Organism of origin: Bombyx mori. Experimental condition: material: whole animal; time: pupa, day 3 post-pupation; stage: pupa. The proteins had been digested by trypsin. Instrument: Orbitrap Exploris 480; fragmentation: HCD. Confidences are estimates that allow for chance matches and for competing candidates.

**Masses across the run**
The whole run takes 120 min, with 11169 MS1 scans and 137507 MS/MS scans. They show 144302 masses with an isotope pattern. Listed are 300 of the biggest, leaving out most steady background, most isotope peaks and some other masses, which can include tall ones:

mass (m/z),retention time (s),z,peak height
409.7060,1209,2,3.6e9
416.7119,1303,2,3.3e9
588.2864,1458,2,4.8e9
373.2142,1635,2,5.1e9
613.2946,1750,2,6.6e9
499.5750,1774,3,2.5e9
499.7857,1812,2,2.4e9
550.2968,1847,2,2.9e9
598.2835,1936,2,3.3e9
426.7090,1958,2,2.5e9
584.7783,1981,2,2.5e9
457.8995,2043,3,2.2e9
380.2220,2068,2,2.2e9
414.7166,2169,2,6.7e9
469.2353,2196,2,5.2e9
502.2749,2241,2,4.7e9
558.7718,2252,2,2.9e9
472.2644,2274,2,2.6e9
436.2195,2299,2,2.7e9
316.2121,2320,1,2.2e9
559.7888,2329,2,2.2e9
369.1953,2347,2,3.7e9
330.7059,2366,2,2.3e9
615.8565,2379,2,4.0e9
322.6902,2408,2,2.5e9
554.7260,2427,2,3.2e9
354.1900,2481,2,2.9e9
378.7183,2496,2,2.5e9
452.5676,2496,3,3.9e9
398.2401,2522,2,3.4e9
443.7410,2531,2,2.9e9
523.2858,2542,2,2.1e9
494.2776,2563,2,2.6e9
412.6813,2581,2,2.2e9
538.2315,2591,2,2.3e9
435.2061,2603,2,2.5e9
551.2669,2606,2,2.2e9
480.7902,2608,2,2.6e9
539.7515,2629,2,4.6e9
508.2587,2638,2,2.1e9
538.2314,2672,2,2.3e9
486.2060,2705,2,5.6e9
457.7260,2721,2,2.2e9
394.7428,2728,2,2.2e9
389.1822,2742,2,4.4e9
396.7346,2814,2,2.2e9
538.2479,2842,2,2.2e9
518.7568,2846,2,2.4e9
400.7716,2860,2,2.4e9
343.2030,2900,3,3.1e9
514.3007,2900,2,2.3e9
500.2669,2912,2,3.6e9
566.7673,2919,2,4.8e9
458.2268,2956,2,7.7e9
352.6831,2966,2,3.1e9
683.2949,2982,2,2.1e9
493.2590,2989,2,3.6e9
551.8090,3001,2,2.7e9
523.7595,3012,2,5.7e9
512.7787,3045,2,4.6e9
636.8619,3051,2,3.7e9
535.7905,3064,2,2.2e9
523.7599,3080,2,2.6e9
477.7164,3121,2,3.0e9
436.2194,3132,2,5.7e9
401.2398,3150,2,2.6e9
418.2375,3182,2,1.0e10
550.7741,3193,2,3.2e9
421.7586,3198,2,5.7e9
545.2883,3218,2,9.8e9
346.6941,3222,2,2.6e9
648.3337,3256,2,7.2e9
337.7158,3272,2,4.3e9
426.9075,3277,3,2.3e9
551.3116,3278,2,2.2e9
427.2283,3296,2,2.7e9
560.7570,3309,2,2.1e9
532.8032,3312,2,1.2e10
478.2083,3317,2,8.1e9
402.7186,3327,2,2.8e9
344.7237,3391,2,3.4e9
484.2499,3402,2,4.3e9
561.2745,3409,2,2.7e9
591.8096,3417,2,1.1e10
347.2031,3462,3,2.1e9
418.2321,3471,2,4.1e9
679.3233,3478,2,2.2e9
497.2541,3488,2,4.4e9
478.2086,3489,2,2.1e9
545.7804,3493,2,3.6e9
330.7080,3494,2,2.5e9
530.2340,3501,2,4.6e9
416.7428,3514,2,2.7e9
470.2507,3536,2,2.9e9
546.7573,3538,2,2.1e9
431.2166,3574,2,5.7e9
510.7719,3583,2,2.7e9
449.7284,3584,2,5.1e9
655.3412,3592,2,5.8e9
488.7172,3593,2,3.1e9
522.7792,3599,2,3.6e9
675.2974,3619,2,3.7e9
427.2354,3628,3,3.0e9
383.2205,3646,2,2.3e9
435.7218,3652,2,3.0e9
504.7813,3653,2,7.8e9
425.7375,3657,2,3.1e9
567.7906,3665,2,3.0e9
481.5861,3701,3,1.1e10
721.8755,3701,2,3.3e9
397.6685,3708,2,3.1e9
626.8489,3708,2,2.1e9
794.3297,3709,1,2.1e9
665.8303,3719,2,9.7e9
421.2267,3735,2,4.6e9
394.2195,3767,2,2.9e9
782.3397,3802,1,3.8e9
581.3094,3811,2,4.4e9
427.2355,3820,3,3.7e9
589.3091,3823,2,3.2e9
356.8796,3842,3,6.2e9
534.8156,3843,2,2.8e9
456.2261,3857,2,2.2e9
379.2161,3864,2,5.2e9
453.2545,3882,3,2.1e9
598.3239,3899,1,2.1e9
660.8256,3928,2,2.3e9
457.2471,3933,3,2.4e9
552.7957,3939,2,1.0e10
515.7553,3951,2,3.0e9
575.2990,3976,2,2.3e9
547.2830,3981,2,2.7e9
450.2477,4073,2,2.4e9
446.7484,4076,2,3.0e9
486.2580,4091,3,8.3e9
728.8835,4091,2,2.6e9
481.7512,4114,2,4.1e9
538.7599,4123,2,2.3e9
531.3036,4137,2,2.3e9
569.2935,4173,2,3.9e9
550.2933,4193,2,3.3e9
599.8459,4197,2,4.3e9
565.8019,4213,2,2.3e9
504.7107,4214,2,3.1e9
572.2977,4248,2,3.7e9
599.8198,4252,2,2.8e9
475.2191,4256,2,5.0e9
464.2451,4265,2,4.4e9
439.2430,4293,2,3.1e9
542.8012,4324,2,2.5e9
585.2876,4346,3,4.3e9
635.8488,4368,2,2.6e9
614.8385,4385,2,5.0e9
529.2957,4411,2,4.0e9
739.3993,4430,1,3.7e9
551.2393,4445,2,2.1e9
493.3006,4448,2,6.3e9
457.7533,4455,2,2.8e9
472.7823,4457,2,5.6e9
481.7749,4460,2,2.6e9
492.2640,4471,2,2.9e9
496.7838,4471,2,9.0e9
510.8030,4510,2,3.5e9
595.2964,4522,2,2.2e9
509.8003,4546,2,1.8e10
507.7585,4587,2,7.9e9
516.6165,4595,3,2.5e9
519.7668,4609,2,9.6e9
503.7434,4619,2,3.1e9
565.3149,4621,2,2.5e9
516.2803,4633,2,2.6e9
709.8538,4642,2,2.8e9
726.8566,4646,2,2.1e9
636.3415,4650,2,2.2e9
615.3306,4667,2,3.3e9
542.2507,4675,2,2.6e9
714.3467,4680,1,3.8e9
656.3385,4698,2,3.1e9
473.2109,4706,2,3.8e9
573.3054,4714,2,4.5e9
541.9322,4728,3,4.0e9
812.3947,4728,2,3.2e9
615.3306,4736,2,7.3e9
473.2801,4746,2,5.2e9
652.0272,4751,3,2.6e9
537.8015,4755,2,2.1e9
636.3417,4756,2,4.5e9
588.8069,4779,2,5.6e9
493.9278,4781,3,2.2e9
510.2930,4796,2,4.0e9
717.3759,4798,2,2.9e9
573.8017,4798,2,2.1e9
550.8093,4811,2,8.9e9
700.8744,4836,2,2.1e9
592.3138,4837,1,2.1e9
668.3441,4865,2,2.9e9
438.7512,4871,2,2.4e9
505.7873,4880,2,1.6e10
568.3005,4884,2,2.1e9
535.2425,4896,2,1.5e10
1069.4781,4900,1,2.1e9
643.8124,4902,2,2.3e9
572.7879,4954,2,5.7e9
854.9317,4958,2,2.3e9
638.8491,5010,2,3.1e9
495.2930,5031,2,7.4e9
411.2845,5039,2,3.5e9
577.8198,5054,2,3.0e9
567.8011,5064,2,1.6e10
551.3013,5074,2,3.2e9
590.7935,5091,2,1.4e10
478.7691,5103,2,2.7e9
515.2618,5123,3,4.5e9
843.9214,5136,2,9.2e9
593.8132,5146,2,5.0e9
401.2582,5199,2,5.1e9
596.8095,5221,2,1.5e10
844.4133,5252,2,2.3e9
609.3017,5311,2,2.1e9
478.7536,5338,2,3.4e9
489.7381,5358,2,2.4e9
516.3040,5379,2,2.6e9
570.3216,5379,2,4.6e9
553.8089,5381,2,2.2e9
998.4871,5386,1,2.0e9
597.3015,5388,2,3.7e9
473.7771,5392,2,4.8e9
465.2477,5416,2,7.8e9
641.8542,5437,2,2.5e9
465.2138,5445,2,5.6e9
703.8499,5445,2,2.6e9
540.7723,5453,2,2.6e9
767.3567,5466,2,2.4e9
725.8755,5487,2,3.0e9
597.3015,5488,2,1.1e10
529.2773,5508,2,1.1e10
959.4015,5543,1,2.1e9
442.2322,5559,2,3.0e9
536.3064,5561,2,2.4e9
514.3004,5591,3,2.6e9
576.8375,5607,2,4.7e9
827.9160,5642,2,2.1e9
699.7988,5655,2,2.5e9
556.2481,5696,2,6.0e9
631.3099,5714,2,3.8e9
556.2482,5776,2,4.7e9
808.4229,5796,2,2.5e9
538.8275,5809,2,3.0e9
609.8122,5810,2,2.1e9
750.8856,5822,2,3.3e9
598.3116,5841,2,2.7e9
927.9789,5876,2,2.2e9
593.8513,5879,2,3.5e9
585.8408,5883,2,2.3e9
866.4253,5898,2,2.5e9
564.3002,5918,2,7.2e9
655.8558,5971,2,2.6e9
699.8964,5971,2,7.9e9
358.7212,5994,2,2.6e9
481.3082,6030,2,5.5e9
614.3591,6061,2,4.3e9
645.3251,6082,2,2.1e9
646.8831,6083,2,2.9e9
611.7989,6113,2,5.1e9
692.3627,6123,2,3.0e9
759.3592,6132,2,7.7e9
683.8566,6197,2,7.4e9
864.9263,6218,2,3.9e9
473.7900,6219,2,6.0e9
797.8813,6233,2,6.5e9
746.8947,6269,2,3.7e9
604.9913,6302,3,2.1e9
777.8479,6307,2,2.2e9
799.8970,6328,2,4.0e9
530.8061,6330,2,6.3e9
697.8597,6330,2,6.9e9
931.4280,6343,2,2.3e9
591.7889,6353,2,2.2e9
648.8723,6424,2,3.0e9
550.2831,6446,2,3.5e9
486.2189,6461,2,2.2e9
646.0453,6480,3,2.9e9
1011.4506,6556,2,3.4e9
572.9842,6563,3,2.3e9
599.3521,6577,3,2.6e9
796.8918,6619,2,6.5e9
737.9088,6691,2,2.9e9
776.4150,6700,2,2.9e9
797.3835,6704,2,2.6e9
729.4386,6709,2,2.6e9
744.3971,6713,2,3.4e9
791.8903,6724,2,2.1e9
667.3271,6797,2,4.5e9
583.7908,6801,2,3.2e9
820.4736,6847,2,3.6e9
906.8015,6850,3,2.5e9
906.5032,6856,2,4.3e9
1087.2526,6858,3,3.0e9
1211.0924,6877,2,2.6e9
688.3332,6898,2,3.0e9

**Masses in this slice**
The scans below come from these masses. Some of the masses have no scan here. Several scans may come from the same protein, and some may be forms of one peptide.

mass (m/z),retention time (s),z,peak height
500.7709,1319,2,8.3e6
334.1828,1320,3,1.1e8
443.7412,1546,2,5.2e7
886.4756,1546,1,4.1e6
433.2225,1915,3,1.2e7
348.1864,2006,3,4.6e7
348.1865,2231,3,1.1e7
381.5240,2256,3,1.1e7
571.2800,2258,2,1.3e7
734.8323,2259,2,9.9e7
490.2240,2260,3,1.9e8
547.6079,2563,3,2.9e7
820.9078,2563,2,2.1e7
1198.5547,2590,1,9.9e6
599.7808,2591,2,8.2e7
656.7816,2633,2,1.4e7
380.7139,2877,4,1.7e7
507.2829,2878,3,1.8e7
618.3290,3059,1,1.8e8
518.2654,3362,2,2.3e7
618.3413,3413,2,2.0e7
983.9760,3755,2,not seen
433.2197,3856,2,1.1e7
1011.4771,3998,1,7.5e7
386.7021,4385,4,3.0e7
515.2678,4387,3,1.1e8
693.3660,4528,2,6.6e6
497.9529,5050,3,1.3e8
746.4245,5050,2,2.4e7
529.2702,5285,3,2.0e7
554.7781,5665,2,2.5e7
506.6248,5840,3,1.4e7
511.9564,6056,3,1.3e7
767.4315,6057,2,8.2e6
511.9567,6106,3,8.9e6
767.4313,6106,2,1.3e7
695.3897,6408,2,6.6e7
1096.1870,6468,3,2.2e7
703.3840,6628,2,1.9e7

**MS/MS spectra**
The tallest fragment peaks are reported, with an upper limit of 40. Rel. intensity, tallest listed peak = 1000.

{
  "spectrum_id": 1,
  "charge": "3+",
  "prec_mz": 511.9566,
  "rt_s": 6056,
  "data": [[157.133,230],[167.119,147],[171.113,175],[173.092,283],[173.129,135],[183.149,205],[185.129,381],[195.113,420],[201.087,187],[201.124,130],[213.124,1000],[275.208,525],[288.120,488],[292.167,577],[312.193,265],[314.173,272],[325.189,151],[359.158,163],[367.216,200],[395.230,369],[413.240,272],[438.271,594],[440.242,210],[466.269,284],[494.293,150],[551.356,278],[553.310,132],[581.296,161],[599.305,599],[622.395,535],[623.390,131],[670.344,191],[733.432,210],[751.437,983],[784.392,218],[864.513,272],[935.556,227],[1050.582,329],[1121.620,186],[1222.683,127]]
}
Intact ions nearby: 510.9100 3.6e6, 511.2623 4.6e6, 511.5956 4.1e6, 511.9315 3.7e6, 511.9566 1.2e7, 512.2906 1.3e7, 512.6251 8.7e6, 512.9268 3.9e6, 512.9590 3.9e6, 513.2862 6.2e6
First choice: (ac)-LGVTADAIEAIYKK (probable, 90%)
Source protein: Large ribosomal subunit protein uL18 (RpL5, O76190)
What each peak is: internal TA = 173.092, internal VT-28 = 173.129, a2 = 185.129, b2-18 = 195.113, internal EA = 201.087, internal VT = 201.124, b2 = 213.124, y2 = 275.208, internal TAD = 288.120, internal YK = 292.167, b3 = 312.193, internal AIE = 314.173, internal TADA = 359.158, y6-18^2 = 367.216, b4-18 = 395.230, b4 = 413.240, y3 = 438.271, b5-18 = 466.269, y4 = 551.356, b6-18 = 581.296, b6 = 599.305, y5 = 622.395, b7 = 670.344, y6-18 = 733.432, y6 = 751.437, y7 = 864.513, y8 = 935.556, y9 = 1050.582, y10 = 1121.620

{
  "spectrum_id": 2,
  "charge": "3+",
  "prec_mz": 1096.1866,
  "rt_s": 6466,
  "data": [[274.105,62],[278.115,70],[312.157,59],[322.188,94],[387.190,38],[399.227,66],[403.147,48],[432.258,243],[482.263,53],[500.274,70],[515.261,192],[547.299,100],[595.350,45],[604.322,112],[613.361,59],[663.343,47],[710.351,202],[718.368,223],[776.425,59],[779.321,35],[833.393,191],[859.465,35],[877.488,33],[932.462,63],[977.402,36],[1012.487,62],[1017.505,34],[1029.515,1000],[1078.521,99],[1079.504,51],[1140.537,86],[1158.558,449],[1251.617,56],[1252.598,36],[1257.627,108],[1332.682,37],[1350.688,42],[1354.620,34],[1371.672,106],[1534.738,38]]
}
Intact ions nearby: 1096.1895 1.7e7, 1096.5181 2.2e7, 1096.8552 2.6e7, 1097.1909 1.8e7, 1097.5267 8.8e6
First choice: LGLDTLYTGTTDVTGDEYNVEPVDNGPGAFR (secure, 99%)
Source protein: Large ribosomal subunit protein uL18 (RpL5, O76190)
What each peak is: internal TGD = 274.105, internal YN = 278.115, internal PVD = 312.157, y2 = 322.188, internal GLDT = 387.190, b4 = 399.227, internal TGDE = 403.147, b5-18 = 482.263, b5 = 500.274, y10^2 = 515.261, y5 = 547.299, b6-18 = 595.350, y6 = 604.322, b6 = 613.361, y7 = 718.368, b7 = 776.425, y8 = 833.393, b8-18 = 859.465, y9 = 932.462, y10-17 = 1012.487, y10 = 1029.515, y11 = 1158.558, b12 = 1251.617, y12 = 1257.627, b13-18 = 1332.682, b13 = 1350.688, y13 = 1371.672, y14 = 1534.738

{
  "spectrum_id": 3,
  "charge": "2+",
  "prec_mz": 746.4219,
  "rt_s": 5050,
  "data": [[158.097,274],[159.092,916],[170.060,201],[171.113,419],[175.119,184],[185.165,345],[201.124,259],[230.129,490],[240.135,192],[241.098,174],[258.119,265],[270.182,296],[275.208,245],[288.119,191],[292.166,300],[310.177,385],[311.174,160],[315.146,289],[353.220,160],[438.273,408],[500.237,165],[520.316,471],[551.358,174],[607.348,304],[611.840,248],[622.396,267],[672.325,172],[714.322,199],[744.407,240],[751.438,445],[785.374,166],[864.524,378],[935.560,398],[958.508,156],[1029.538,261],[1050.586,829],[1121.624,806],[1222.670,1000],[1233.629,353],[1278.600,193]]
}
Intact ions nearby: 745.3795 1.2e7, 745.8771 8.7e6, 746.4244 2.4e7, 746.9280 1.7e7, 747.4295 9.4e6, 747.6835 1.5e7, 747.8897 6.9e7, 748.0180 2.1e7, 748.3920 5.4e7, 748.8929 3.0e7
Relative to scan 1, the neutral mass is about 42.02 Da lighter. The peaks in common include that scan's y3, y4, y5, y6, y7, y8, y9 and y10. Moved by the same mass: that scan's b3 to 270.182.
First choice: LGVTADAIEAIYKK (probable, 90%)
Source protein: Large ribosomal subunit protein uL18 (RpL5, O76190)
What each peak is: b2 = 171.113, internal VT = 201.124, b3 = 270.182, y2 = 275.208, internal TAD = 288.119, internal YK = 292.166, b4-18 = 353.220, y3 = 438.273, y4 = 551.358, y11^2 = 611.840, y5 = 622.396, y6 = 751.438, y7 = 864.524, y8 = 935.560, y9 = 1050.586, y10 = 1121.624, y11 = 1222.670

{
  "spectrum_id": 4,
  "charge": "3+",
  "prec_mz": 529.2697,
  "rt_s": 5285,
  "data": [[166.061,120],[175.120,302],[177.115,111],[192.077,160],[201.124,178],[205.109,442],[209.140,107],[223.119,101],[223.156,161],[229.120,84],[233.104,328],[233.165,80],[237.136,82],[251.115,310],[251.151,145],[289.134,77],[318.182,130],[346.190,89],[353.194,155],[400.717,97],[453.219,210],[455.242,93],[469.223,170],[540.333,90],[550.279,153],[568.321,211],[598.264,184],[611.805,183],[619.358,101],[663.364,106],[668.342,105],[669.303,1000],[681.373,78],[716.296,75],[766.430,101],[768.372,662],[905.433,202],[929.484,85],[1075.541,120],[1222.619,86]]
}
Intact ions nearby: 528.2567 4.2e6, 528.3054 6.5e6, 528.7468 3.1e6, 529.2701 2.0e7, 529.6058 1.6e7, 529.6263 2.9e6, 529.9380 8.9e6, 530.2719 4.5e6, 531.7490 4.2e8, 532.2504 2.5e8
First choice: (ac)-AHIFGLHVAEYMR (probable, 85%)
Source protein: Large ribosomal subunit protein uL18 (RpL5, O76190)
What each peak is: y1 = 175.120, internal HV-28 = 209.140, a2 = 223.119, internal HI-28 = 223.156, b2-18 = 233.104, internal HV = 237.136, b2 = 251.115, internal HI = 251.151, y2-17 = 289.134, internal IFG = 318.182, b3-18 = 346.190, b7-18^2 = 400.717, y7^2 = 453.219, internal HIFG = 455.242, y3 = 469.223, b5-18 = 550.279, y4 = 598.264, y10^2 = 611.805, b6-18 = 663.364, y11^2 = 668.342, y5 = 669.303, b6 = 681.373, y6 = 768.372, y7 = 905.433, y9 = 1075.541, y10 = 1222.619

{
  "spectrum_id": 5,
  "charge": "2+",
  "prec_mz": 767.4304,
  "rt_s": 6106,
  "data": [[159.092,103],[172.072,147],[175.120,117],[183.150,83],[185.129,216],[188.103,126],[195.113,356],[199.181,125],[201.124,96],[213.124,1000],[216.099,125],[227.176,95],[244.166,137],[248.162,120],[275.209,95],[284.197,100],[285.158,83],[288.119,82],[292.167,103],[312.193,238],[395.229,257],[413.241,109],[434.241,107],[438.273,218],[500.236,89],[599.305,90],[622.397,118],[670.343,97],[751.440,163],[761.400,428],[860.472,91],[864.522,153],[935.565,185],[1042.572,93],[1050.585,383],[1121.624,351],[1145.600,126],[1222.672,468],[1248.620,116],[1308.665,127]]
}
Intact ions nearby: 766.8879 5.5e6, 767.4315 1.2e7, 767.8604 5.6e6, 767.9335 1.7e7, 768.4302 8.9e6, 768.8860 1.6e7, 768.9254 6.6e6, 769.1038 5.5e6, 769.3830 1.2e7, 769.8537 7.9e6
Same neutral mass as scan 1, in a different charge state. The peaks in common include scan 1's y2, y3, y5, y6, y7, y8, y9 and y10.
First choice: (ac)-LGVTADAIEAIYKK (probable, 85%)
Source protein: Large ribosomal subunit protein uL18 (RpL5, O76190)
What each peak is: a2 = 185.129, b2-18 = 195.113, internal VT = 201.124, b2 = 213.124, y2 = 275.209, a3 = 284.197, internal TAD = 288.119, internal YK = 292.167, b3 = 312.193, b4-18 = 395.229, b4 = 413.241, y3 = 438.273, b6 = 599.305, y5 = 622.397, b7 = 670.343, y6 = 751.440, y7 = 864.522, y8 = 935.565, y9 = 1050.585, y10 = 1121.624, y11 = 1222.672

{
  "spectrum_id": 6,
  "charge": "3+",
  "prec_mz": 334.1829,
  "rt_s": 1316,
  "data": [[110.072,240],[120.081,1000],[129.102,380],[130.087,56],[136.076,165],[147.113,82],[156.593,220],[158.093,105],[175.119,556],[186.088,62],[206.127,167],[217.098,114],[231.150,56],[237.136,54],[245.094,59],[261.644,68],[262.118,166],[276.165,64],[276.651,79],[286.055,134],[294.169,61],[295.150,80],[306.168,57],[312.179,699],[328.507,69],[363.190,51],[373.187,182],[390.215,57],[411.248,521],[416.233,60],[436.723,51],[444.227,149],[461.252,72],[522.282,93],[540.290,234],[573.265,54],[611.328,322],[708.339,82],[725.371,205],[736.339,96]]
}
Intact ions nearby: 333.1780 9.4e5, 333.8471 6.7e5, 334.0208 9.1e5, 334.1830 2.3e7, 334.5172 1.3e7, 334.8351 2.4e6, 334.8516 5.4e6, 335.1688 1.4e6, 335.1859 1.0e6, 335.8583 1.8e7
First choice: KFNAEVHR (secure, 99%)
Source protein: Large ribosomal subunit protein uL18 (RpL5, O76190)
What each peak is: H immonium = 110.072, F immonium = 120.081, y2^2 = 156.593, y1-17 = 158.093, y1 = 175.119, internal NA = 186.088, y3^2 = 206.127, internal VH = 237.136, y4-18^2 = 261.644, internal FN = 262.118, y2-18 = 294.169, y2-17 = 295.150, y5^2 = 306.168, y2 = 312.179, prec-17^3 = 328.507, y6^2 = 363.190, b3-17 = 373.187, b3 = 390.215, y3 = 411.248, y7^2 = 436.723, b4-17 = 444.227, b4 = 461.252, y4-18 = 522.282, y4 = 540.290, b5-17 = 573.265, y5 = 611.328, y6-17 = 708.339, y6 = 725.371

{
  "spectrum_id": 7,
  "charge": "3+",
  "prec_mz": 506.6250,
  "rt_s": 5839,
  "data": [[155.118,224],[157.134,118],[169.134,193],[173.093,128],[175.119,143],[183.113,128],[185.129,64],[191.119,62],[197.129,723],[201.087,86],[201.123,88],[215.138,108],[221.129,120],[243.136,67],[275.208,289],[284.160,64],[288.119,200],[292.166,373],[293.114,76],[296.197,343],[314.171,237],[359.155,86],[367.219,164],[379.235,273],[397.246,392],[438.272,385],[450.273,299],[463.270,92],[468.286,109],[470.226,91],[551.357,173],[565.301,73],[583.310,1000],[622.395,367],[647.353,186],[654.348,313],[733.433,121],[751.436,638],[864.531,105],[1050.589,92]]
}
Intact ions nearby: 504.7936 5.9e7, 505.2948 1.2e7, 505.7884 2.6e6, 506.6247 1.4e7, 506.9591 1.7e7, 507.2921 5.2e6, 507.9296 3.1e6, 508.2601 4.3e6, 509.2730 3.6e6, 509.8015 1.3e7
Relative to scan 3, this peptide measures about 26.02 Da heavier. Recurring here: scan 3's y2, y3, y4, y5, y6 and y9. Moved by the same mass: scan 3's b3 to 296.197.
First choice: (+26)-LGVTADAIEAIYKK (probable, 90%)
Source protein: Large ribosomal subunit protein uL18 (RpL5, O76190)
What each peak is: internal AI-28 = 157.134, a2 = 169.134, internal TA = 173.093, internal VT-18 = 183.113, internal AI = 185.129, b2 = 197.129, internal EA = 201.087, internal VT = 201.123, internal IE-28 = 215.138, internal IE = 243.136, y2 = 275.208, internal TAD = 288.119, internal YK = 292.166, b3 = 296.197, internal AIE = 314.171, internal TADA = 359.155, y6-18^2 = 367.219, b4-18 = 379.235, b4 = 397.246, y3 = 438.272, b5-18 = 450.273, b5 = 468.286, y4 = 551.357, b6-18 = 565.301, b6 = 583.310, y5 = 622.395, b7 = 654.348, y6-18 = 733.433, y6 = 751.436, y9 = 1050.589

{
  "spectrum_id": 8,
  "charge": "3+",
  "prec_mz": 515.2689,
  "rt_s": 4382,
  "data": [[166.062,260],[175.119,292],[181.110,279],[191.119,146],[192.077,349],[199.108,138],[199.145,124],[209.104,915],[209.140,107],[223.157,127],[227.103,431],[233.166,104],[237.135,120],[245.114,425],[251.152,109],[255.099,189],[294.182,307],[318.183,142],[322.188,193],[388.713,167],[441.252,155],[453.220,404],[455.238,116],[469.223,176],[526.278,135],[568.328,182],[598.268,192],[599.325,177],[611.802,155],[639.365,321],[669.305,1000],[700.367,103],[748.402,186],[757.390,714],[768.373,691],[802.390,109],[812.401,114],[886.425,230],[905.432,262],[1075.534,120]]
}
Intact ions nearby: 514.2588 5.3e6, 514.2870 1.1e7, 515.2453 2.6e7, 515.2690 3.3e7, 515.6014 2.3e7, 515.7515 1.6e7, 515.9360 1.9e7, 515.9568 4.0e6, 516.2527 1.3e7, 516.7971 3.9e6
Relative to scan 4, the neutral mass is about 42.00 Da lighter. Shared peaks include that scan's y3, y4, y5, y6, y7, y7^2, y9 and y10^2. Moved by the same mass: scan 4's b6 to 639.365.
First choice: AHIFGLHVAEYMR (secure, 99%)
Source protein: Large ribosomal subunit protein uL18 (RpL5, O76190)
What each peak is: y1 = 175.119, a2 = 181.110, b2 = 209.104, internal HV-28 = 209.140, internal HI-28 = 223.157, internal HV = 237.135, internal HI = 251.152, internal IFG = 318.183, b3 = 322.188, b7^2 = 388.713, y7^2 = 453.220, internal HIFG = 455.238, y3 = 469.223, b5 = 526.278, y4 = 598.268, y10^2 = 611.802, b6 = 639.365, y5 = 669.305, y6 = 768.373, y7 = 905.432, y9 = 1075.534

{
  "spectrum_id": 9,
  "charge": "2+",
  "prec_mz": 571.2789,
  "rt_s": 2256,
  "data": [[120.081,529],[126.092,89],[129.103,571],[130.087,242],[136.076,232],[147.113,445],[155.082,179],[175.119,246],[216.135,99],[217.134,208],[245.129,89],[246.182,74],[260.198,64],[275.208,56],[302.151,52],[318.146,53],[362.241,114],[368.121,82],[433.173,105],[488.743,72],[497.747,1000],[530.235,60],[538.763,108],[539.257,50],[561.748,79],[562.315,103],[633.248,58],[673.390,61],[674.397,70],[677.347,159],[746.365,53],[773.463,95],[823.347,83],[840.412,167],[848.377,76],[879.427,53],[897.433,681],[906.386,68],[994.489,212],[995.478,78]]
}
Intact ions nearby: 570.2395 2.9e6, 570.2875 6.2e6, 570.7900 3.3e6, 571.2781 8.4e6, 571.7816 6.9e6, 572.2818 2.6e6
First choice: FPGYDAESKK (secure, 99%)
Source protein: Large ribosomal subunit protein uL18 (RpL5, O76190)
What each peak is: F immonium = 120.081, y1-18 = 129.103, y1-17 = 130.087, Y immonium = 136.076, y1 = 147.113, internal PG = 155.082, internal SK = 216.135, a2 = 217.134, b2 = 245.129, y2 = 275.208, b3 = 302.151, internal PGY = 318.146, y3 = 362.241, internal PGYD = 433.173, y9-18^2 = 488.743, y9^2 = 497.747, y5 = 562.315, y6 = 677.347, y7 = 840.412, y8-18 = 879.427, y8 = 897.433, y9 = 994.489

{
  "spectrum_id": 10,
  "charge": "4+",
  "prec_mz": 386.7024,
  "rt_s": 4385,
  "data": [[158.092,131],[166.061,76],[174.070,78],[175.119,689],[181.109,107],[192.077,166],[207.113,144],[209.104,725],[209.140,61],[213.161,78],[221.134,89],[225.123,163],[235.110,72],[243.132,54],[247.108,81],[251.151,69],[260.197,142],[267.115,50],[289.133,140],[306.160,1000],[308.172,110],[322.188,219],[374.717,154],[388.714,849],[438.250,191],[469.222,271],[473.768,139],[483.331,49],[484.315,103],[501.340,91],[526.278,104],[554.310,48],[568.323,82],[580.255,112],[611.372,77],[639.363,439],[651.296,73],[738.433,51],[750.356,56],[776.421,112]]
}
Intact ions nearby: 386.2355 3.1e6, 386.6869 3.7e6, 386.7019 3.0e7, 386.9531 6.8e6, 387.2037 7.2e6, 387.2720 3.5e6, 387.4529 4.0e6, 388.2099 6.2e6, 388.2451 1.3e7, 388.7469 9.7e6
Same neutral mass as scan 8, in a different charge state and at about the same time. Recurring here: that scan's b2, b3, b5, b6, b7^2, y1 and y3.
First choice: AHIFGLHVAEYMR (secure, 99%)
Source protein: Large ribosomal subunit protein uL18 (RpL5, O76190)
What each peak is: y1-17 = 158.092, y1 = 175.119, a2 = 181.109, b2 = 209.104, internal HI = 251.151, y2-17 = 289.133, y2 = 306.160, internal GLH = 308.172, b3 = 322.188, b7^2 = 388.714, b8^2 = 438.250, y3 = 469.222, b9^2 = 473.768, b5 = 526.278, y4-18 = 580.255, a6 = 611.372, b6 = 639.363, y5-18 = 651.296, y6-18 = 750.356, b7 = 776.421

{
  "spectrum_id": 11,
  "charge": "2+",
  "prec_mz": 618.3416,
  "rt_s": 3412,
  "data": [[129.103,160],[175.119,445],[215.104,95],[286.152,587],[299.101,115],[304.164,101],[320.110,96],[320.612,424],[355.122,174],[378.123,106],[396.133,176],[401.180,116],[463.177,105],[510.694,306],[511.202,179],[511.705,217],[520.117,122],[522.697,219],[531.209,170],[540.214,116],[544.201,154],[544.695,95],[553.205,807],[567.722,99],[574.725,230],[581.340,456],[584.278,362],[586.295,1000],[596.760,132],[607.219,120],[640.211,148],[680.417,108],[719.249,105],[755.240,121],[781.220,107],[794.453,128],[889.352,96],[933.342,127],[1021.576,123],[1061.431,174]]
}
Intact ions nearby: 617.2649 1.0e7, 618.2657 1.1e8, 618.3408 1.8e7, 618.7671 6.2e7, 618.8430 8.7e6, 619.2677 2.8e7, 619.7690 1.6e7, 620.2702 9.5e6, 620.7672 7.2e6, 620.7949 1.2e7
First choice: VDGGLNVPHSIK (probable, 85%)
Source protein: Large ribosomal subunit protein uL18 (RpL5, O76190)
What each peak is: y1-18 = 129.103, b2 = 215.104, y5 = 581.340, y6 = 680.417, y7 = 794.453, y10 = 1021.576

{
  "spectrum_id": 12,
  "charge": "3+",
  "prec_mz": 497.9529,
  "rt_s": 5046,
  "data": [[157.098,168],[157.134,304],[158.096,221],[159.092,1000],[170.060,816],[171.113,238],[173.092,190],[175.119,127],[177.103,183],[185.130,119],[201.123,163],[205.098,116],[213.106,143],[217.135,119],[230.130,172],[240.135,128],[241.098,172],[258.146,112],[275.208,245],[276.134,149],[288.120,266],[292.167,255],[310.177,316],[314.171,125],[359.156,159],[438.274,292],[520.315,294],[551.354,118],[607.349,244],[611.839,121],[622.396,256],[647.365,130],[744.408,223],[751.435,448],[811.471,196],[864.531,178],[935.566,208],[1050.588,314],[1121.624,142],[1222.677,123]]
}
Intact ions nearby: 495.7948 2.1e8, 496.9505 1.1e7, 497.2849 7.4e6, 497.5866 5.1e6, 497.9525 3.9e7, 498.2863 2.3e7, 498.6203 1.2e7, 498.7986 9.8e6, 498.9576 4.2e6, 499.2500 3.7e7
The same neutral mass as scan 3, at another charge and at about the same time. Recurring here: scan 3's y5, y6, y7, y8, y9, y10, y11 and y11^2.
First choice: LGVTADAIEAIYKK (secure, 99%)
Source protein: Large ribosomal subunit protein uL18 (RpL5, O76190)
What each peak is: b2 = 171.113, internal GVT-18 = 240.135, internal GVT = 258.146, y2 = 275.208, internal TAD = 288.120, internal AIE = 314.171, internal TADA = 359.156, y3 = 438.274, y4 = 551.354, y11^2 = 611.839, y5 = 622.396, y6 = 751.435, y7 = 864.531, y8 = 935.566, y9 = 1050.588, y10 = 1121.624, y11 = 1222.677

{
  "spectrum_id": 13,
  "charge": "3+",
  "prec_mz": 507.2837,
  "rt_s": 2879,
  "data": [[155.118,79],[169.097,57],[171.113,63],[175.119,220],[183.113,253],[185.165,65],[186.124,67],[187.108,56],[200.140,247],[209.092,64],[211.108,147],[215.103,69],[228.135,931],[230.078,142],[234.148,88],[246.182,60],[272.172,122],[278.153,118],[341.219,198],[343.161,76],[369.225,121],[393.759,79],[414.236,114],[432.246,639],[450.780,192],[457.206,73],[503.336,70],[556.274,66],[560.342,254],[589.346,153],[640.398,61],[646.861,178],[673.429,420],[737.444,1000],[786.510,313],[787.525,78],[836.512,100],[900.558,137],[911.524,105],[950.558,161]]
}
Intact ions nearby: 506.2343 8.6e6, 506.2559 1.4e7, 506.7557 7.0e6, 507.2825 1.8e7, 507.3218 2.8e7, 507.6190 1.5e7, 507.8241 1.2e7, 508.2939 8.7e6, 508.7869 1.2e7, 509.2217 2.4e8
First choice: GAVDGGLNVPHSIKR (secure, 99%)
Source protein: Large ribosomal subunit protein uL18 (RpL5, O76190)
What each peak is: internal AV = 171.113, y1 = 175.119, internal VD-28 = 187.108, a3 = 200.140, internal VD = 215.103, b3 = 228.135, internal DGG = 230.078, b4 = 343.161, y6^2 = 369.225, b6 = 457.206, y4 = 503.336, y11^2 = 589.346, y12^2 = 646.861, y6 = 737.444, y7 = 836.512, y8 = 950.558

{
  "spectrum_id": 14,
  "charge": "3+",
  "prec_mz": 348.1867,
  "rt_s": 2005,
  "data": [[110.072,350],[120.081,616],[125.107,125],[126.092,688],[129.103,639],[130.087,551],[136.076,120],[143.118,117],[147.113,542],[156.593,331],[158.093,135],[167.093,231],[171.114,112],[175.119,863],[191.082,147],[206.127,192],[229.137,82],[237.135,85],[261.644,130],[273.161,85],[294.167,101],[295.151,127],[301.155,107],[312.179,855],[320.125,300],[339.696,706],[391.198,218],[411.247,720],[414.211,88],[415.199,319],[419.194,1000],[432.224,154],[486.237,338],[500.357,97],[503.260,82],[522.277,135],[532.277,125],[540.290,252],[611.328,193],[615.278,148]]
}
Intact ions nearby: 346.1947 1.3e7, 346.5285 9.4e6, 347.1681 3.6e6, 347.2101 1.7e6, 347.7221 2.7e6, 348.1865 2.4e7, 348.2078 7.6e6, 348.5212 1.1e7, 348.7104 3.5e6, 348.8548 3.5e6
Relative to scan 6, the neutral mass is about 42.01 Da heavier. Shared peaks include that scan's y1, y2, y2^2, y3, y3^2, y4 and y5. Shifted by that mass: that scan's b3 to 432.224, b4 to 503.260.
First choice: (ac)-KFNAEVHR (probable, 85%)
Source protein: Large ribosomal subunit protein uL18 (RpL5, O76190)
What each peak is: H immonium = 110.072, F immonium = 120.081, a1 = 143.118, y2^2 = 156.593, y1-17 = 158.093, b1 = 171.114, y1 = 175.119, y3^2 = 206.127, internal VH = 237.135, y4-18^2 = 261.644, y2-18 = 294.167, y2-17 = 295.151, b2-17 = 301.155, y2 = 312.179, y3 = 411.247, b3-18 = 414.211, b3-17 = 415.199, b3 = 432.224, b4-17 = 486.237, b4 = 503.260, y4-18 = 522.277, y4 = 540.290, y5 = 611.328, b5-17 = 615.278

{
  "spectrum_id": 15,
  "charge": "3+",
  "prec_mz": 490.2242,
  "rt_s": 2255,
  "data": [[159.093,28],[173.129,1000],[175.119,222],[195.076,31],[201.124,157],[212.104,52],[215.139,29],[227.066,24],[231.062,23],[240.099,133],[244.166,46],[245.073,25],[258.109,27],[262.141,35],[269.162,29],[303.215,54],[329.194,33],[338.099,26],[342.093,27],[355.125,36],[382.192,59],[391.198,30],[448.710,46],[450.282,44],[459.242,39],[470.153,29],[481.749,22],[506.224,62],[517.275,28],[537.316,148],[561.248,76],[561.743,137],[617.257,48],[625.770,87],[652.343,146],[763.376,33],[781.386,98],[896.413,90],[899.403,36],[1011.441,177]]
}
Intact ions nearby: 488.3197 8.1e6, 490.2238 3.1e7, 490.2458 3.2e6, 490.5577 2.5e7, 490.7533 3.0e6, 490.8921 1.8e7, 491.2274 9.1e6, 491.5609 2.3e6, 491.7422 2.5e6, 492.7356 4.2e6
First choice: SLEQDDEDSFKR (secure, 99%)
Source protein: Large ribosomal subunit protein uL18 (RpL5, O76190)
What each peak is: a2 = 173.129, y1 = 175.119, b2 = 201.124, internal DD = 231.062, internal EQ-18 = 240.099, internal EQ = 258.109, y4^2 = 269.162, y2 = 303.215, y6-18^2 = 382.192, y6^2 = 391.198, y7^2 = 448.710, y3 = 450.282, y8^2 = 506.224, y4 = 537.316, y9-18^2 = 561.248, y9-17^2 = 561.743, y10-18^2 = 625.770, y5 = 652.343, y6-18 = 763.376, y6 = 781.386, y7 = 896.413, y8 = 1011.441

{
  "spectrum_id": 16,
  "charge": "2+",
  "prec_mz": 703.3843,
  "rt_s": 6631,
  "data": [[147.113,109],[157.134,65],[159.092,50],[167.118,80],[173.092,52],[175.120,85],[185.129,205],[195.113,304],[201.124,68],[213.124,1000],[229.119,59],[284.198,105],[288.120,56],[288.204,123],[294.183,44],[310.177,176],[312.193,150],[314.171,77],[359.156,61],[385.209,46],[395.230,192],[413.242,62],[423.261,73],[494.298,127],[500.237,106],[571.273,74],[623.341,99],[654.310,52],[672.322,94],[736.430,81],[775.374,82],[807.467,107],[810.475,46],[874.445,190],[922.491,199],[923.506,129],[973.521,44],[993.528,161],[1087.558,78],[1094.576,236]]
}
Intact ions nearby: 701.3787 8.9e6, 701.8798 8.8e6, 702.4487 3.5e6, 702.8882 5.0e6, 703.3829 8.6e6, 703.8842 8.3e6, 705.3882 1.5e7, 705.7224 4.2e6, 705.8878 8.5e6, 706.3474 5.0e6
Against scan 5, this peptide measures about 128.09 Da lighter. Shared peaks include that scan's b2, b3 and b4. Shifted by that mass: scan 5's y2 to 147.113 (y1 here), y3 to 310.177 (y2 here), y5 to 494.298 (y4 here), y6 to 623.341 (y5 here), y7 to 736.430 (y6 here).
First choice: (ac)-LGVTADAIEAIYK (probable, 85%)
Source protein: Large ribosomal subunit protein uL18 (RpL5, O76190)
What each peak is: y1 = 147.113, internal TA = 173.092, a2 = 185.129, b2-18 = 195.113, internal VT = 201.124, b2 = 213.124, a3 = 284.198, internal TAD = 288.120, b3-18 = 294.183, y2 = 310.177, b3 = 312.193, internal AIE = 314.171, internal TADA = 359.156, internal AIEA = 385.209, b4-18 = 395.230, b4 = 413.242, y3 = 423.261, y4 = 494.298, y5 = 623.341, y6 = 736.430, y7 = 807.467, y8 = 922.491, y9 = 993.528, y10 = 1094.576

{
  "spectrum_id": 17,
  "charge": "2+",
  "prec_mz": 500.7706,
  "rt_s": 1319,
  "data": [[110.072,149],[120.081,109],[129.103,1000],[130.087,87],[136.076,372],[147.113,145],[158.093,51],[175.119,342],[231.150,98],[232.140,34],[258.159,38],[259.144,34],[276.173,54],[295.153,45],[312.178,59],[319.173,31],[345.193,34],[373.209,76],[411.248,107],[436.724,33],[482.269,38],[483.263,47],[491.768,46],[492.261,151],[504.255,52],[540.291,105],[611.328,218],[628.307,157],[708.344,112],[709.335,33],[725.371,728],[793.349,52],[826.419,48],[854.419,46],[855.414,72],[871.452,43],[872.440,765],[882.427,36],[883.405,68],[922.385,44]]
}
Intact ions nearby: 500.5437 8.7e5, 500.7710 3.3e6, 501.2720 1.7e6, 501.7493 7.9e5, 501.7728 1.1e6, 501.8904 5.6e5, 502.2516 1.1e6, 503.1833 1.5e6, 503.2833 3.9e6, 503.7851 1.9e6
Same neutral mass as scan 6, in a different charge state and at about the same time. Recurring here: scan 6's y1, y2, y3, y4, y5, y6 and y7^2.
First choice: KFNAEVHR (secure, 99%)
Source protein: Large ribosomal subunit protein uL18 (RpL5, O76190)
What each peak is: H immonium = 110.072, F immonium = 120.081, y1-17 = 158.093, y1 = 175.119, b2-18 = 258.159, b2-17 = 259.144, b2 = 276.173, y2-17 = 295.153, y2 = 312.178, y3 = 411.248, y7^2 = 436.724, prec-18^2 = 491.768, prec-17^2 = 492.261, y4 = 540.291, y5 = 611.328, y6-17 = 708.344, y6 = 725.371, b7 = 826.419, y7-17 = 855.414, y7 = 872.440

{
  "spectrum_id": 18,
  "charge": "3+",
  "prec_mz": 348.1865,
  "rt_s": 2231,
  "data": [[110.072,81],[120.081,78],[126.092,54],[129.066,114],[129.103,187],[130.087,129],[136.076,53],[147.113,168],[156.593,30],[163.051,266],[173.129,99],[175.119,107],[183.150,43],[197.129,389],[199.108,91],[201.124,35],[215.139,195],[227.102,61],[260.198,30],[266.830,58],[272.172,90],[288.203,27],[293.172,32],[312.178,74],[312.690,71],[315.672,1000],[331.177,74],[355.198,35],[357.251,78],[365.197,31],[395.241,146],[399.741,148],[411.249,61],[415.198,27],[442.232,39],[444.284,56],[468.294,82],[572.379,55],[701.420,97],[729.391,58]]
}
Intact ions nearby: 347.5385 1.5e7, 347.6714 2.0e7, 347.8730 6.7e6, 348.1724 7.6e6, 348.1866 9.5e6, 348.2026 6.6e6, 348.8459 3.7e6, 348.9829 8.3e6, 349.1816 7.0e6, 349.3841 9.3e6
First choice: no confident match

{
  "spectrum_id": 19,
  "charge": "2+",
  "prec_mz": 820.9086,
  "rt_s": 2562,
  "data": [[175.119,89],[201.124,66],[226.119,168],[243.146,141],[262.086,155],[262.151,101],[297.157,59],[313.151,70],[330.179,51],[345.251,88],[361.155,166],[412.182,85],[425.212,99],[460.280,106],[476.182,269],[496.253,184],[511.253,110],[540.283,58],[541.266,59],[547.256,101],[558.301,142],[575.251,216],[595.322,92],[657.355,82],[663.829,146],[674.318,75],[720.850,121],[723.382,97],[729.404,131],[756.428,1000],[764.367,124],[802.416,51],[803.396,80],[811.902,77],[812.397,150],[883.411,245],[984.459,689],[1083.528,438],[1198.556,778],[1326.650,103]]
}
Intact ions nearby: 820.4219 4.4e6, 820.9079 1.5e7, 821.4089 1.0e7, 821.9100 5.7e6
First choice: LSNKDVTC(cam)QVAYSR (secure, 99%)
Source protein: Large ribosomal subunit protein uL18 (RpL5, O76190)
What each peak is: y1 = 175.119, b2 = 201.124, internal NK = 243.146, internal TC(cam) = 262.086, y2 = 262.151, b3-18 = 297.157, internal SNK = 330.179, internal VTC(cam) = 361.155, y3 = 425.212, internal DVTC(cam) = 476.182, y4 = 496.253, b5-18 = 540.283, b5-17 = 541.266, y5 = 595.322, b6 = 657.355, y11^2 = 663.829, y12^2 = 720.850, y6 = 723.382, y13^2 = 764.367, prec-18^2 = 811.902, prec-17^2 = 812.397, y7 = 883.411, y8 = 984.459, y9 = 1083.528, y10 = 1198.556, y11 = 1326.650

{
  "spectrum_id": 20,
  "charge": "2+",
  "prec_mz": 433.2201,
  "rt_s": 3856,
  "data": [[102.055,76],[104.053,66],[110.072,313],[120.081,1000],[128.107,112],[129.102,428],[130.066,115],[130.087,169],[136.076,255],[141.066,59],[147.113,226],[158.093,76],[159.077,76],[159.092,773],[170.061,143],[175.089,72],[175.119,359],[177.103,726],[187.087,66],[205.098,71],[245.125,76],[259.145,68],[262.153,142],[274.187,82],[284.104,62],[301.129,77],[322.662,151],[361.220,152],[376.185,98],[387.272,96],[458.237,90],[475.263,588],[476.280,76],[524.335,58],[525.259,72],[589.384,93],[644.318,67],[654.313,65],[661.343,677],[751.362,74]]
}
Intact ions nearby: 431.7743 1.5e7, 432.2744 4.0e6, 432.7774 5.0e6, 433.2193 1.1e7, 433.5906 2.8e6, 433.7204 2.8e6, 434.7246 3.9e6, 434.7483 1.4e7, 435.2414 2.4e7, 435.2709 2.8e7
First choice: GFWNVSR (probable, 90%)
Source protein: NHR domain-containing protein (A0A8R2QVM6)
What each peak is: F immonium = 120.081, y1-17 = 158.093, W immonium = 159.092, y1 = 175.119, a2 = 177.103, b2-18 = 187.087, b2 = 205.098, y2-17 = 245.125, y2 = 262.153, internal WN = 301.129, y5-17^2 = 322.662, y3 = 361.220, y4-17 = 458.237, y4 = 475.263, y5-17 = 644.318, y5 = 661.343

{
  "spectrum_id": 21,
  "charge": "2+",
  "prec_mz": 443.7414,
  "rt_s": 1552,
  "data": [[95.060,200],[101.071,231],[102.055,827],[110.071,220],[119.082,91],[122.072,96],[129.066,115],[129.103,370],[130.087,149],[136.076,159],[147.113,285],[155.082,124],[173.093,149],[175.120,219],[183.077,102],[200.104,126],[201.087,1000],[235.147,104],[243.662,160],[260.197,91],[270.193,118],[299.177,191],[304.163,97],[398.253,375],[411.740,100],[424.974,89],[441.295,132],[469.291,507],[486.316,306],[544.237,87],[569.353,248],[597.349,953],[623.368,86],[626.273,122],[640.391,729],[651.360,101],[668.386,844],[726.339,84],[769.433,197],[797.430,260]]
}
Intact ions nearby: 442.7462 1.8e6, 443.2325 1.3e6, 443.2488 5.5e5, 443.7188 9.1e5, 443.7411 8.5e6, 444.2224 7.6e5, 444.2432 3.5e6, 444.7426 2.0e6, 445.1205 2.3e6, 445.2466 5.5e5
First choice: RLQAQAEA (secure, 99%)
Source protein: Large ribosomal subunit protein uL18 (RpL5, O76190)
What each peak is: Q immonium = 101.071, E immonium = 102.055, internal QA = 200.104, y2-18 = 201.087, b4^2 = 235.147, b2 = 270.193, b5^2 = 299.177, b3 = 398.253, a4 = 441.295, b4 = 469.291, a5 = 569.353, b5 = 597.349, a6 = 640.391, b6-17 = 651.360, b6 = 668.386, a7 = 769.433, b7 = 797.430

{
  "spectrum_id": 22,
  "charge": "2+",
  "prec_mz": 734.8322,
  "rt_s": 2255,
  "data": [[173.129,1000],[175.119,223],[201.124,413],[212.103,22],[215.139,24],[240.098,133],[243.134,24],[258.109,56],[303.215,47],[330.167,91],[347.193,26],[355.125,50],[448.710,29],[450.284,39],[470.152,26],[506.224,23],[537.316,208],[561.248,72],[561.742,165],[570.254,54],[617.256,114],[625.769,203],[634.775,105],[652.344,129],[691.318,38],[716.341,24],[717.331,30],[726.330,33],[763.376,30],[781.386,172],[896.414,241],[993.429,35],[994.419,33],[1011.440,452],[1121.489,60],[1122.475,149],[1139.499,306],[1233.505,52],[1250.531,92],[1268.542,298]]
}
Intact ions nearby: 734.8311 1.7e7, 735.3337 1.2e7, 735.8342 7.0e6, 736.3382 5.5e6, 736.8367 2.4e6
The same neutral mass as scan 15, in a different charge state and at about the same time. The peaks in common include scan 15's y3, y4, y5, y6, y7, y7^2, y8 and y8^2.
First choice: SLEQDDEDSFKR (secure, 99%)
Source protein: Large ribosomal subunit protein uL18 (RpL5, O76190)
What each peak is: a2 = 173.129, y1 = 175.119, b2 = 201.124, internal LE-28 = 215.139, internal EQ-18 = 240.098, internal LE = 243.134, internal EQ = 258.109, y2 = 303.215, b3 = 330.167, y7^2 = 448.710, y3 = 450.284, y8^2 = 506.224, y4 = 537.316, y9-18^2 = 561.248, y9-17^2 = 561.742, y9^2 = 570.254, y10-18^2 = 625.769, y10^2 = 634.775, y5 = 652.344, y11^2 = 691.318, y6-18 = 763.376, y6 = 781.386, y7 = 896.414, y8-18 = 993.429, y8-17 = 994.419, y8 = 1011.440, y9-18 = 1121.489, y9-17 = 1122.475, y9 = 1139.499, y10-18 = 1250.531, y10 = 1268.542

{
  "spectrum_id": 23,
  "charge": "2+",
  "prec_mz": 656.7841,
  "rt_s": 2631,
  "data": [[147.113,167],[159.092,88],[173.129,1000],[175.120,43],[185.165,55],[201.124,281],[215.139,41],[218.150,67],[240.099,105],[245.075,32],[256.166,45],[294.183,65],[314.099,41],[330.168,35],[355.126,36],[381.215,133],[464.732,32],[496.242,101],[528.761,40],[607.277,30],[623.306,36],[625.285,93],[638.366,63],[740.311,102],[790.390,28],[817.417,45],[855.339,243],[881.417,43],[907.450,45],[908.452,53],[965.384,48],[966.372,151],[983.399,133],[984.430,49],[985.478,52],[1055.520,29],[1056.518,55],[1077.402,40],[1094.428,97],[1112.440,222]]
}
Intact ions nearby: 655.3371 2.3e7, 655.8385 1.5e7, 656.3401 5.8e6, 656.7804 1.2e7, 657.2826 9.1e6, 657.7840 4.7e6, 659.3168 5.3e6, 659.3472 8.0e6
Relative to scan 22, the neutral mass is about 156.10 Da lighter. Shared peaks include that scan's b2 and b3. Moved by the same mass: scan 22's y2 to 147.113 (y1 here), y3 to 294.183 (y2 here), y4 to 381.215 (y3 here), y5 to 496.242 (y4 here), y6 to 625.285 (y5 here).
First choice: SLEQDDEDSFK (secure, 99%)
Source protein: Large ribosomal subunit protein uL18 (RpL5, O76190)
What each peak is: y1 = 147.113, a2 = 173.129, b2 = 201.124, internal DE = 245.075, y2 = 294.183, b3 = 330.168, y3 = 381.215, y4 = 496.242, y5-18 = 607.277, y5 = 625.285, y6 = 740.311, y7 = 855.339, y8-18 = 965.384, y8-17 = 966.372, y8 = 983.399, y9-18 = 1094.428, y9 = 1112.440

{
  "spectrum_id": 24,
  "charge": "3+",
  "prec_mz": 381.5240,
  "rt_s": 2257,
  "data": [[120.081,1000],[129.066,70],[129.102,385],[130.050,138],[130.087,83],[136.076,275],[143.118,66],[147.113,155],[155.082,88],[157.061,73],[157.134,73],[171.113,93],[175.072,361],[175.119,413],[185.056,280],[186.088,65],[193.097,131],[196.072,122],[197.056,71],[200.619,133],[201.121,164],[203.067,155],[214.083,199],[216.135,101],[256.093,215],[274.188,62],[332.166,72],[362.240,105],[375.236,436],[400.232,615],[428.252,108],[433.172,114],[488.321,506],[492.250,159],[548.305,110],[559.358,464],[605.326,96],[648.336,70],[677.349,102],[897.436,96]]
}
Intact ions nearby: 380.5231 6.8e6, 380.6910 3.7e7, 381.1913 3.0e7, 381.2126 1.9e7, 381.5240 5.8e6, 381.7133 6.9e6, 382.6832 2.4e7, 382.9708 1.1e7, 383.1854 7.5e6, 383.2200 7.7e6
First choice: FPGYDAESKK with an M+1 precursor (favoured, 65%)
Source protein: Large ribosomal subunit protein uL18 (RpL5, O76190), if the peptide is right
What each peak is: F immonium = 120.081, y1-18 = 129.102, y1-17 = 130.087, Y immonium = 136.076, y1 = 147.113, y9^3 = 332.166, y3 = 362.240, internal PGYD = 433.172, y6 = 677.349, y8 = 897.436

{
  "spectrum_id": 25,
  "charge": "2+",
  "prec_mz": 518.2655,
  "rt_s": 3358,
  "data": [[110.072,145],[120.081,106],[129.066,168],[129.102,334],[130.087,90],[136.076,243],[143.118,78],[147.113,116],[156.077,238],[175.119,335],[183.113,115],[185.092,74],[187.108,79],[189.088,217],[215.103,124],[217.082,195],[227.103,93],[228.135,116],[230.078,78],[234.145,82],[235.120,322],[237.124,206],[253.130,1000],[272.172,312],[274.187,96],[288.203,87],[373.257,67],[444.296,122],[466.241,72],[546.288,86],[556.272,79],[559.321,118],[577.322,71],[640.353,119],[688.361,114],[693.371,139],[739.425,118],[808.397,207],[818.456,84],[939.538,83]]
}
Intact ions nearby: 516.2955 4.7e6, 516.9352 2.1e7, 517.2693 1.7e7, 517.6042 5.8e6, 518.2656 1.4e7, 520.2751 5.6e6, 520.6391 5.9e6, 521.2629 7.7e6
Against scan 13, this peptide measures about 484.31 Da lighter. Recurring here: that scan's b3. Shifted by that mass: that scan's y6 to 253.130 (y2 here), y8 to 466.241 (y4 here).
First choice: GAVDGGLNVPH (secure, 99%)
Source protein: Large ribosomal subunit protein uL18 (RpL5, O76190)
What each peak is: H immonium = 110.072, b2 = 129.066, y1 = 156.077, b3 = 228.135, internal DGG = 230.078, y2-18 = 235.120, y2 = 253.130, y4 = 466.241, y7 = 693.371, y8 = 808.397

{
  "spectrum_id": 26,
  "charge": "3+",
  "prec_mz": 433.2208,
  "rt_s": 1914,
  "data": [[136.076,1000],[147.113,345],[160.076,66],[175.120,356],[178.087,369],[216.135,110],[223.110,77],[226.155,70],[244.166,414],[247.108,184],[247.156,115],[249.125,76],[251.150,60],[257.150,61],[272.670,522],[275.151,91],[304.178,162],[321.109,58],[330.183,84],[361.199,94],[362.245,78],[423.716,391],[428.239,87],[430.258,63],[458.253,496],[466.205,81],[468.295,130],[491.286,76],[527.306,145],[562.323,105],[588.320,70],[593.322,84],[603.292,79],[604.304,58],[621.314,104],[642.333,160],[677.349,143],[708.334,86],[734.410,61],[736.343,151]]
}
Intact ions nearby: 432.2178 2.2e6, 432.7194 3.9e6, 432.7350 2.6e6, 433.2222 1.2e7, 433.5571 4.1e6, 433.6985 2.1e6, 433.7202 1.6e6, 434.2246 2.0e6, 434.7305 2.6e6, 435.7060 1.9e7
Compared with scan 9, this peptide measures about 156.10 Da heavier. Recurring here: that scan's y1, y3, y5 and y6. Shifted by that mass: scan 9's b3 to 458.253 (b4 here).
First choice: RFPGYDAESKK (probable, 90%)
Source protein: Large ribosomal subunit protein uL18 (RpL5, O76190)
What each peak is: Y immonium = 136.076, y1 = 147.113, b2 = 304.178, y3 = 362.245, a4 = 430.258, b4 = 458.253, y4 = 491.286, y5 = 562.323, a5 = 593.322, b5 = 621.314, y6 = 677.349, b6 = 736.343

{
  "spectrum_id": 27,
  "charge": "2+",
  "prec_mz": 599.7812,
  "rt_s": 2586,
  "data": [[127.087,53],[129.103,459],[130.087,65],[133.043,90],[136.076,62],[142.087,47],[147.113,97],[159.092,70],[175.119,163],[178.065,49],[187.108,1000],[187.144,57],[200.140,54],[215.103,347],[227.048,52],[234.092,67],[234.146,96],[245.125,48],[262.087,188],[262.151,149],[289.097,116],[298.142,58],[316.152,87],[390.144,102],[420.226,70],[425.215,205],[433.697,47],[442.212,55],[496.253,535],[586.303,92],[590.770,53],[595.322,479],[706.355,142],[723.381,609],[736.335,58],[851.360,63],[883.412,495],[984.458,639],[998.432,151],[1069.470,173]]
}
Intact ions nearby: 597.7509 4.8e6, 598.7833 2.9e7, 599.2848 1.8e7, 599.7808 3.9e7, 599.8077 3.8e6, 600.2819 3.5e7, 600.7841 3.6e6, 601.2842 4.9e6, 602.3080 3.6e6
Against scan 19, the neutral mass is about 442.25 Da lighter. Shared peaks include scan 19's y1, y2, y3, y4, y5, y6, y7 and y8. Moved by the same mass: that scan's b6 to 215.103 (b2 here).
First choice: DVTC(cam)QVAYSR (secure, 99%)
Source protein: Large ribosomal subunit protein uL18 (RpL5, O76190)
What each peak is: C(cam) immonium = 133.043, Y immonium = 136.076, y1 = 175.119, a2 = 187.108, b2 = 215.103, internal TC(cam)-28 = 234.092, y2-17 = 245.125, internal TC(cam) = 262.087, y2 = 262.151, internal C(cam)Q = 289.097, b3-18 = 298.142, b3 = 316.152, internal TC(cam)Q = 390.144, y3 = 425.215, y7-17^2 = 433.697, y7^2 = 442.212, y4 = 496.253, y5 = 595.322, y6-17 = 706.355, y6 = 723.381, y7 = 883.412, y8 = 984.458

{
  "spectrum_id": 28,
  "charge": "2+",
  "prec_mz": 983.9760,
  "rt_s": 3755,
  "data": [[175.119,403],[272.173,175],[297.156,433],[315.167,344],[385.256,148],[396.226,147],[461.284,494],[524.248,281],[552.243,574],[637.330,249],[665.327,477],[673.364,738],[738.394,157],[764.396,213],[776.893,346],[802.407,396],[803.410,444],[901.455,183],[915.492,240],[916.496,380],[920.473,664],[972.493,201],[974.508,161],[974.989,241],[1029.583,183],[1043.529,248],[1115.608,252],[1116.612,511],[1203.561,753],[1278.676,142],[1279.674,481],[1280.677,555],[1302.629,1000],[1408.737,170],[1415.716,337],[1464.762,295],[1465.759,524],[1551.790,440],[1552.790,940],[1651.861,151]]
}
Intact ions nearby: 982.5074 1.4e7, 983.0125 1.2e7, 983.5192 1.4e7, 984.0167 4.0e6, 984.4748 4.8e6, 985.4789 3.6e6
First choice: IEGDHIVC(cam)AAYSHELPR (secure, 99%)
Source protein: Large ribosomal subunit protein uL18 (RpL5, O76190)
What each peak is: y1 = 175.119, y2 = 272.173, y3 = 385.256, a5 = 524.248, b5 = 552.243, a6 = 637.330, b6 = 665.327, y6 = 738.394, b7 = 764.396, y13^2 = 776.893, y7 = 901.455, y8 = 972.493, y9 = 1043.529, y10 = 1203.561, y11 = 1302.629, y12 = 1415.716
Likely also present: VGGTVSGQYSLIEPDGTKR [z=2] - b4 = 315.167, y4 = 461.284, y6 = 673.364, y7 = 802.407, y8 = 915.492, y10 = 1115.608, y11 = 1278.676

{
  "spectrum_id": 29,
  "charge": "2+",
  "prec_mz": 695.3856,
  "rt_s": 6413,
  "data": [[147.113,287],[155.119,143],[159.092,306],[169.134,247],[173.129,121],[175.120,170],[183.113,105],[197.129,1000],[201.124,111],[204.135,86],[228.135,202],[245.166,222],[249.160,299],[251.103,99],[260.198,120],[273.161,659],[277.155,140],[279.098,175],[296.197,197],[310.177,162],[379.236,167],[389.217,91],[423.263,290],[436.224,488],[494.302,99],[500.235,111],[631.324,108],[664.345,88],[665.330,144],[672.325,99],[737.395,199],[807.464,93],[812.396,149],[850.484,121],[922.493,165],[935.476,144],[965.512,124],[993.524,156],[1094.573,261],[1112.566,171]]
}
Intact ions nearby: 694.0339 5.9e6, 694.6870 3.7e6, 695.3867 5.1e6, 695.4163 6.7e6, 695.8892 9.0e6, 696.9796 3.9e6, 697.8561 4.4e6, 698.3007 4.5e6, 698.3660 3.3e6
Compared with scan 7, this peptide measures about 128.10 Da lighter. Shared peaks include that scan's b2 and b3. Shifted by that mass: that scan's y2 to 147.113 (y1 here), y3 to 310.177 (y2 here), y4 to 423.263 (y3 here), y5 to 494.302 (y4 here), y9 to 922.493 (y8 here).
First choice: (+26)-LGVTADAIEAIYK (probable, 85%)
Source protein: Large ribosomal subunit protein uL18 (RpL5, O76190)
What each peak is: y1 = 147.113, a2 = 169.134, b2 = 197.129, b3 = 296.197, y2 = 310.177, b4-18 = 379.236, y3 = 423.263, y4 = 494.302, y7 = 807.464, y8 = 922.493, y9 = 993.524, y10 = 1094.573

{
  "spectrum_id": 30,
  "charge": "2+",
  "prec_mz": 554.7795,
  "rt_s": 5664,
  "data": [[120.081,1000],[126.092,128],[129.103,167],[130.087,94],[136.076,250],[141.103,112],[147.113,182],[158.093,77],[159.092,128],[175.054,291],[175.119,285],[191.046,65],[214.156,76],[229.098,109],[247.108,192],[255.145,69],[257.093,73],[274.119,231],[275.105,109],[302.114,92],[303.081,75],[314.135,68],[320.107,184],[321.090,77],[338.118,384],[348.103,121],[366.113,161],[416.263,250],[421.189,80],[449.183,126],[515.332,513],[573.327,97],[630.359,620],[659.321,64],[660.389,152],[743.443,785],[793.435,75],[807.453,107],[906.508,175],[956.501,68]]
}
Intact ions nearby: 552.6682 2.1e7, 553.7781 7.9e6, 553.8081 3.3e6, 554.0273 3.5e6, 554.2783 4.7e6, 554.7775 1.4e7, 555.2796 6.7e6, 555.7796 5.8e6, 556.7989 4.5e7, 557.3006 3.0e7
First choice: (ac)-C(cam)YLDVGLAR (probable, 90%)
Source protein: Large ribosomal subunit protein uL18 (RpL5, O76190)
What each peak is: Y immonium = 136.076, y1-17 = 158.093, a1 = 175.054, y1 = 175.119, a2 = 338.118, b2-18 = 348.103, b2 = 366.113, y4 = 416.263, y5 = 515.332, y6 = 630.359, y7 = 743.443, y8 = 906.508

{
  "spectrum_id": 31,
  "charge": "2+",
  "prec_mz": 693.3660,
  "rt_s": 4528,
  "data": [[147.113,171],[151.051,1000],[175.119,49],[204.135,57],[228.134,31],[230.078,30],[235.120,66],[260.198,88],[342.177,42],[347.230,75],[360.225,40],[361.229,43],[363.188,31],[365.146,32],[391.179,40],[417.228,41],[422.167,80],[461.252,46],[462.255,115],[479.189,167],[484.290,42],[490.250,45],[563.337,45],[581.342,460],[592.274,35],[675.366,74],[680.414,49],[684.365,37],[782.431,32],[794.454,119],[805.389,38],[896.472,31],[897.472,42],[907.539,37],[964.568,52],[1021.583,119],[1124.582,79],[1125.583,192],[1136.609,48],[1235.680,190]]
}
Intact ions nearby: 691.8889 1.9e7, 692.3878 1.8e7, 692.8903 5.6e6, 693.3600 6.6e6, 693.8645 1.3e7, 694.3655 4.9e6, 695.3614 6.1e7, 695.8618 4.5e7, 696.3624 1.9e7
First choice: no reliable match

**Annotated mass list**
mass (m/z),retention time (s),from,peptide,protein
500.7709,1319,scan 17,KFNAEVHR,RpL5
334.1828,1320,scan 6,KFNAEVHR,RpL5
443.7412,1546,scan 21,RLQAQAEA,RpL5
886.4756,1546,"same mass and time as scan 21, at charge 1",RLQAQAEA,RpL5
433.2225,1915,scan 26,RFPGYDAESKK,RpL5
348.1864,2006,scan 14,(ac)-KFNAEVHR,RpL5
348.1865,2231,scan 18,unlabelled,-
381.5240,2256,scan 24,FPGYDAESKK with an M+1 precursor (uncertain),"RpL5, if the peptide is right"
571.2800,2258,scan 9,FPGYDAESKK,RpL5
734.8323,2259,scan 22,SLEQDDEDSFKR,RpL5
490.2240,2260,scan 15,SLEQDDEDSFKR,RpL5
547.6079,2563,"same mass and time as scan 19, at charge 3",LSNKDVTC(cam)QVAYSR,RpL5
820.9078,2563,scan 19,LSNKDVTC(cam)QVAYSR,RpL5
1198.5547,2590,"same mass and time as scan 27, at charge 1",DVTC(cam)QVAYSR,RpL5
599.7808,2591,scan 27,DVTC(cam)QVAYSR,RpL5
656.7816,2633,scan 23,SLEQDDEDSFK,RpL5
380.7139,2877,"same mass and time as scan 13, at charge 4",GAVDGGLNVPHSIKR,RpL5
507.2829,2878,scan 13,GAVDGGLNVPHSIKR,RpL5
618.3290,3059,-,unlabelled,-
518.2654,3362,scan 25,GAVDGGLNVPH,RpL5
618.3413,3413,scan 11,VDGGLNVPHSIK,RpL5
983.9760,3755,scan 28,IEGDHIVC(cam)AAYSHELPR,RpL5
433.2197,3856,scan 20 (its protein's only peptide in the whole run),GFWNVSR,NHR domain-containing protein (A0A8R2QVM6) (rests on one peptide)
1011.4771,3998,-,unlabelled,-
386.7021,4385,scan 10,AHIFGLHVAEYMR,RpL5
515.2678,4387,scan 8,AHIFGLHVAEYMR,RpL5
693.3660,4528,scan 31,unlabelled,-
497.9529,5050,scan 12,LGVTADAIEAIYKK,RpL5
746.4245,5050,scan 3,LGVTADAIEAIYKK,RpL5
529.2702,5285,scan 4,(ac)-AHIFGLHVAEYMR,RpL5
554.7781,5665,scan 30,(ac)-C(cam)YLDVGLAR,RpL5
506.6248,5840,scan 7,(+26)-LGVTADAIEAIYKK,RpL5
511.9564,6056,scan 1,(ac)-LGVTADAIEAIYKK,RpL5
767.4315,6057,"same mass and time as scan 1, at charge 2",(ac)-LGVTADAIEAIYKK,RpL5
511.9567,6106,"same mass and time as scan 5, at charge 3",(ac)-LGVTADAIEAIYKK,RpL5
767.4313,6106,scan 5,(ac)-LGVTADAIEAIYKK,RpL5
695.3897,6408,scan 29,(+26)-LGVTADAIEAIYK,RpL5
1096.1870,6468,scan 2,LGLDTLYTGTTDVTGDEYNVEPVDNGPGAFR,RpL5
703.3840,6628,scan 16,(ac)-LGVTADAIEAIYK,RpL5

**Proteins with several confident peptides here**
- Scans 1, 2, 3, 4, 5, 6, 7, 8, 9, 10, 11, 12, 13, 14, 15, 16, 17, 19, 21, 22, 23, 25, 26, 27, 28, 29 and 30: 17 peptides of Large ribosomal subunit protein uL18 (RpL5, O76190). These scans cover residues 55-85, 113-152, 165-221, 229-242 and 292-299 of its 299 residues. Scan 24 may belong here too.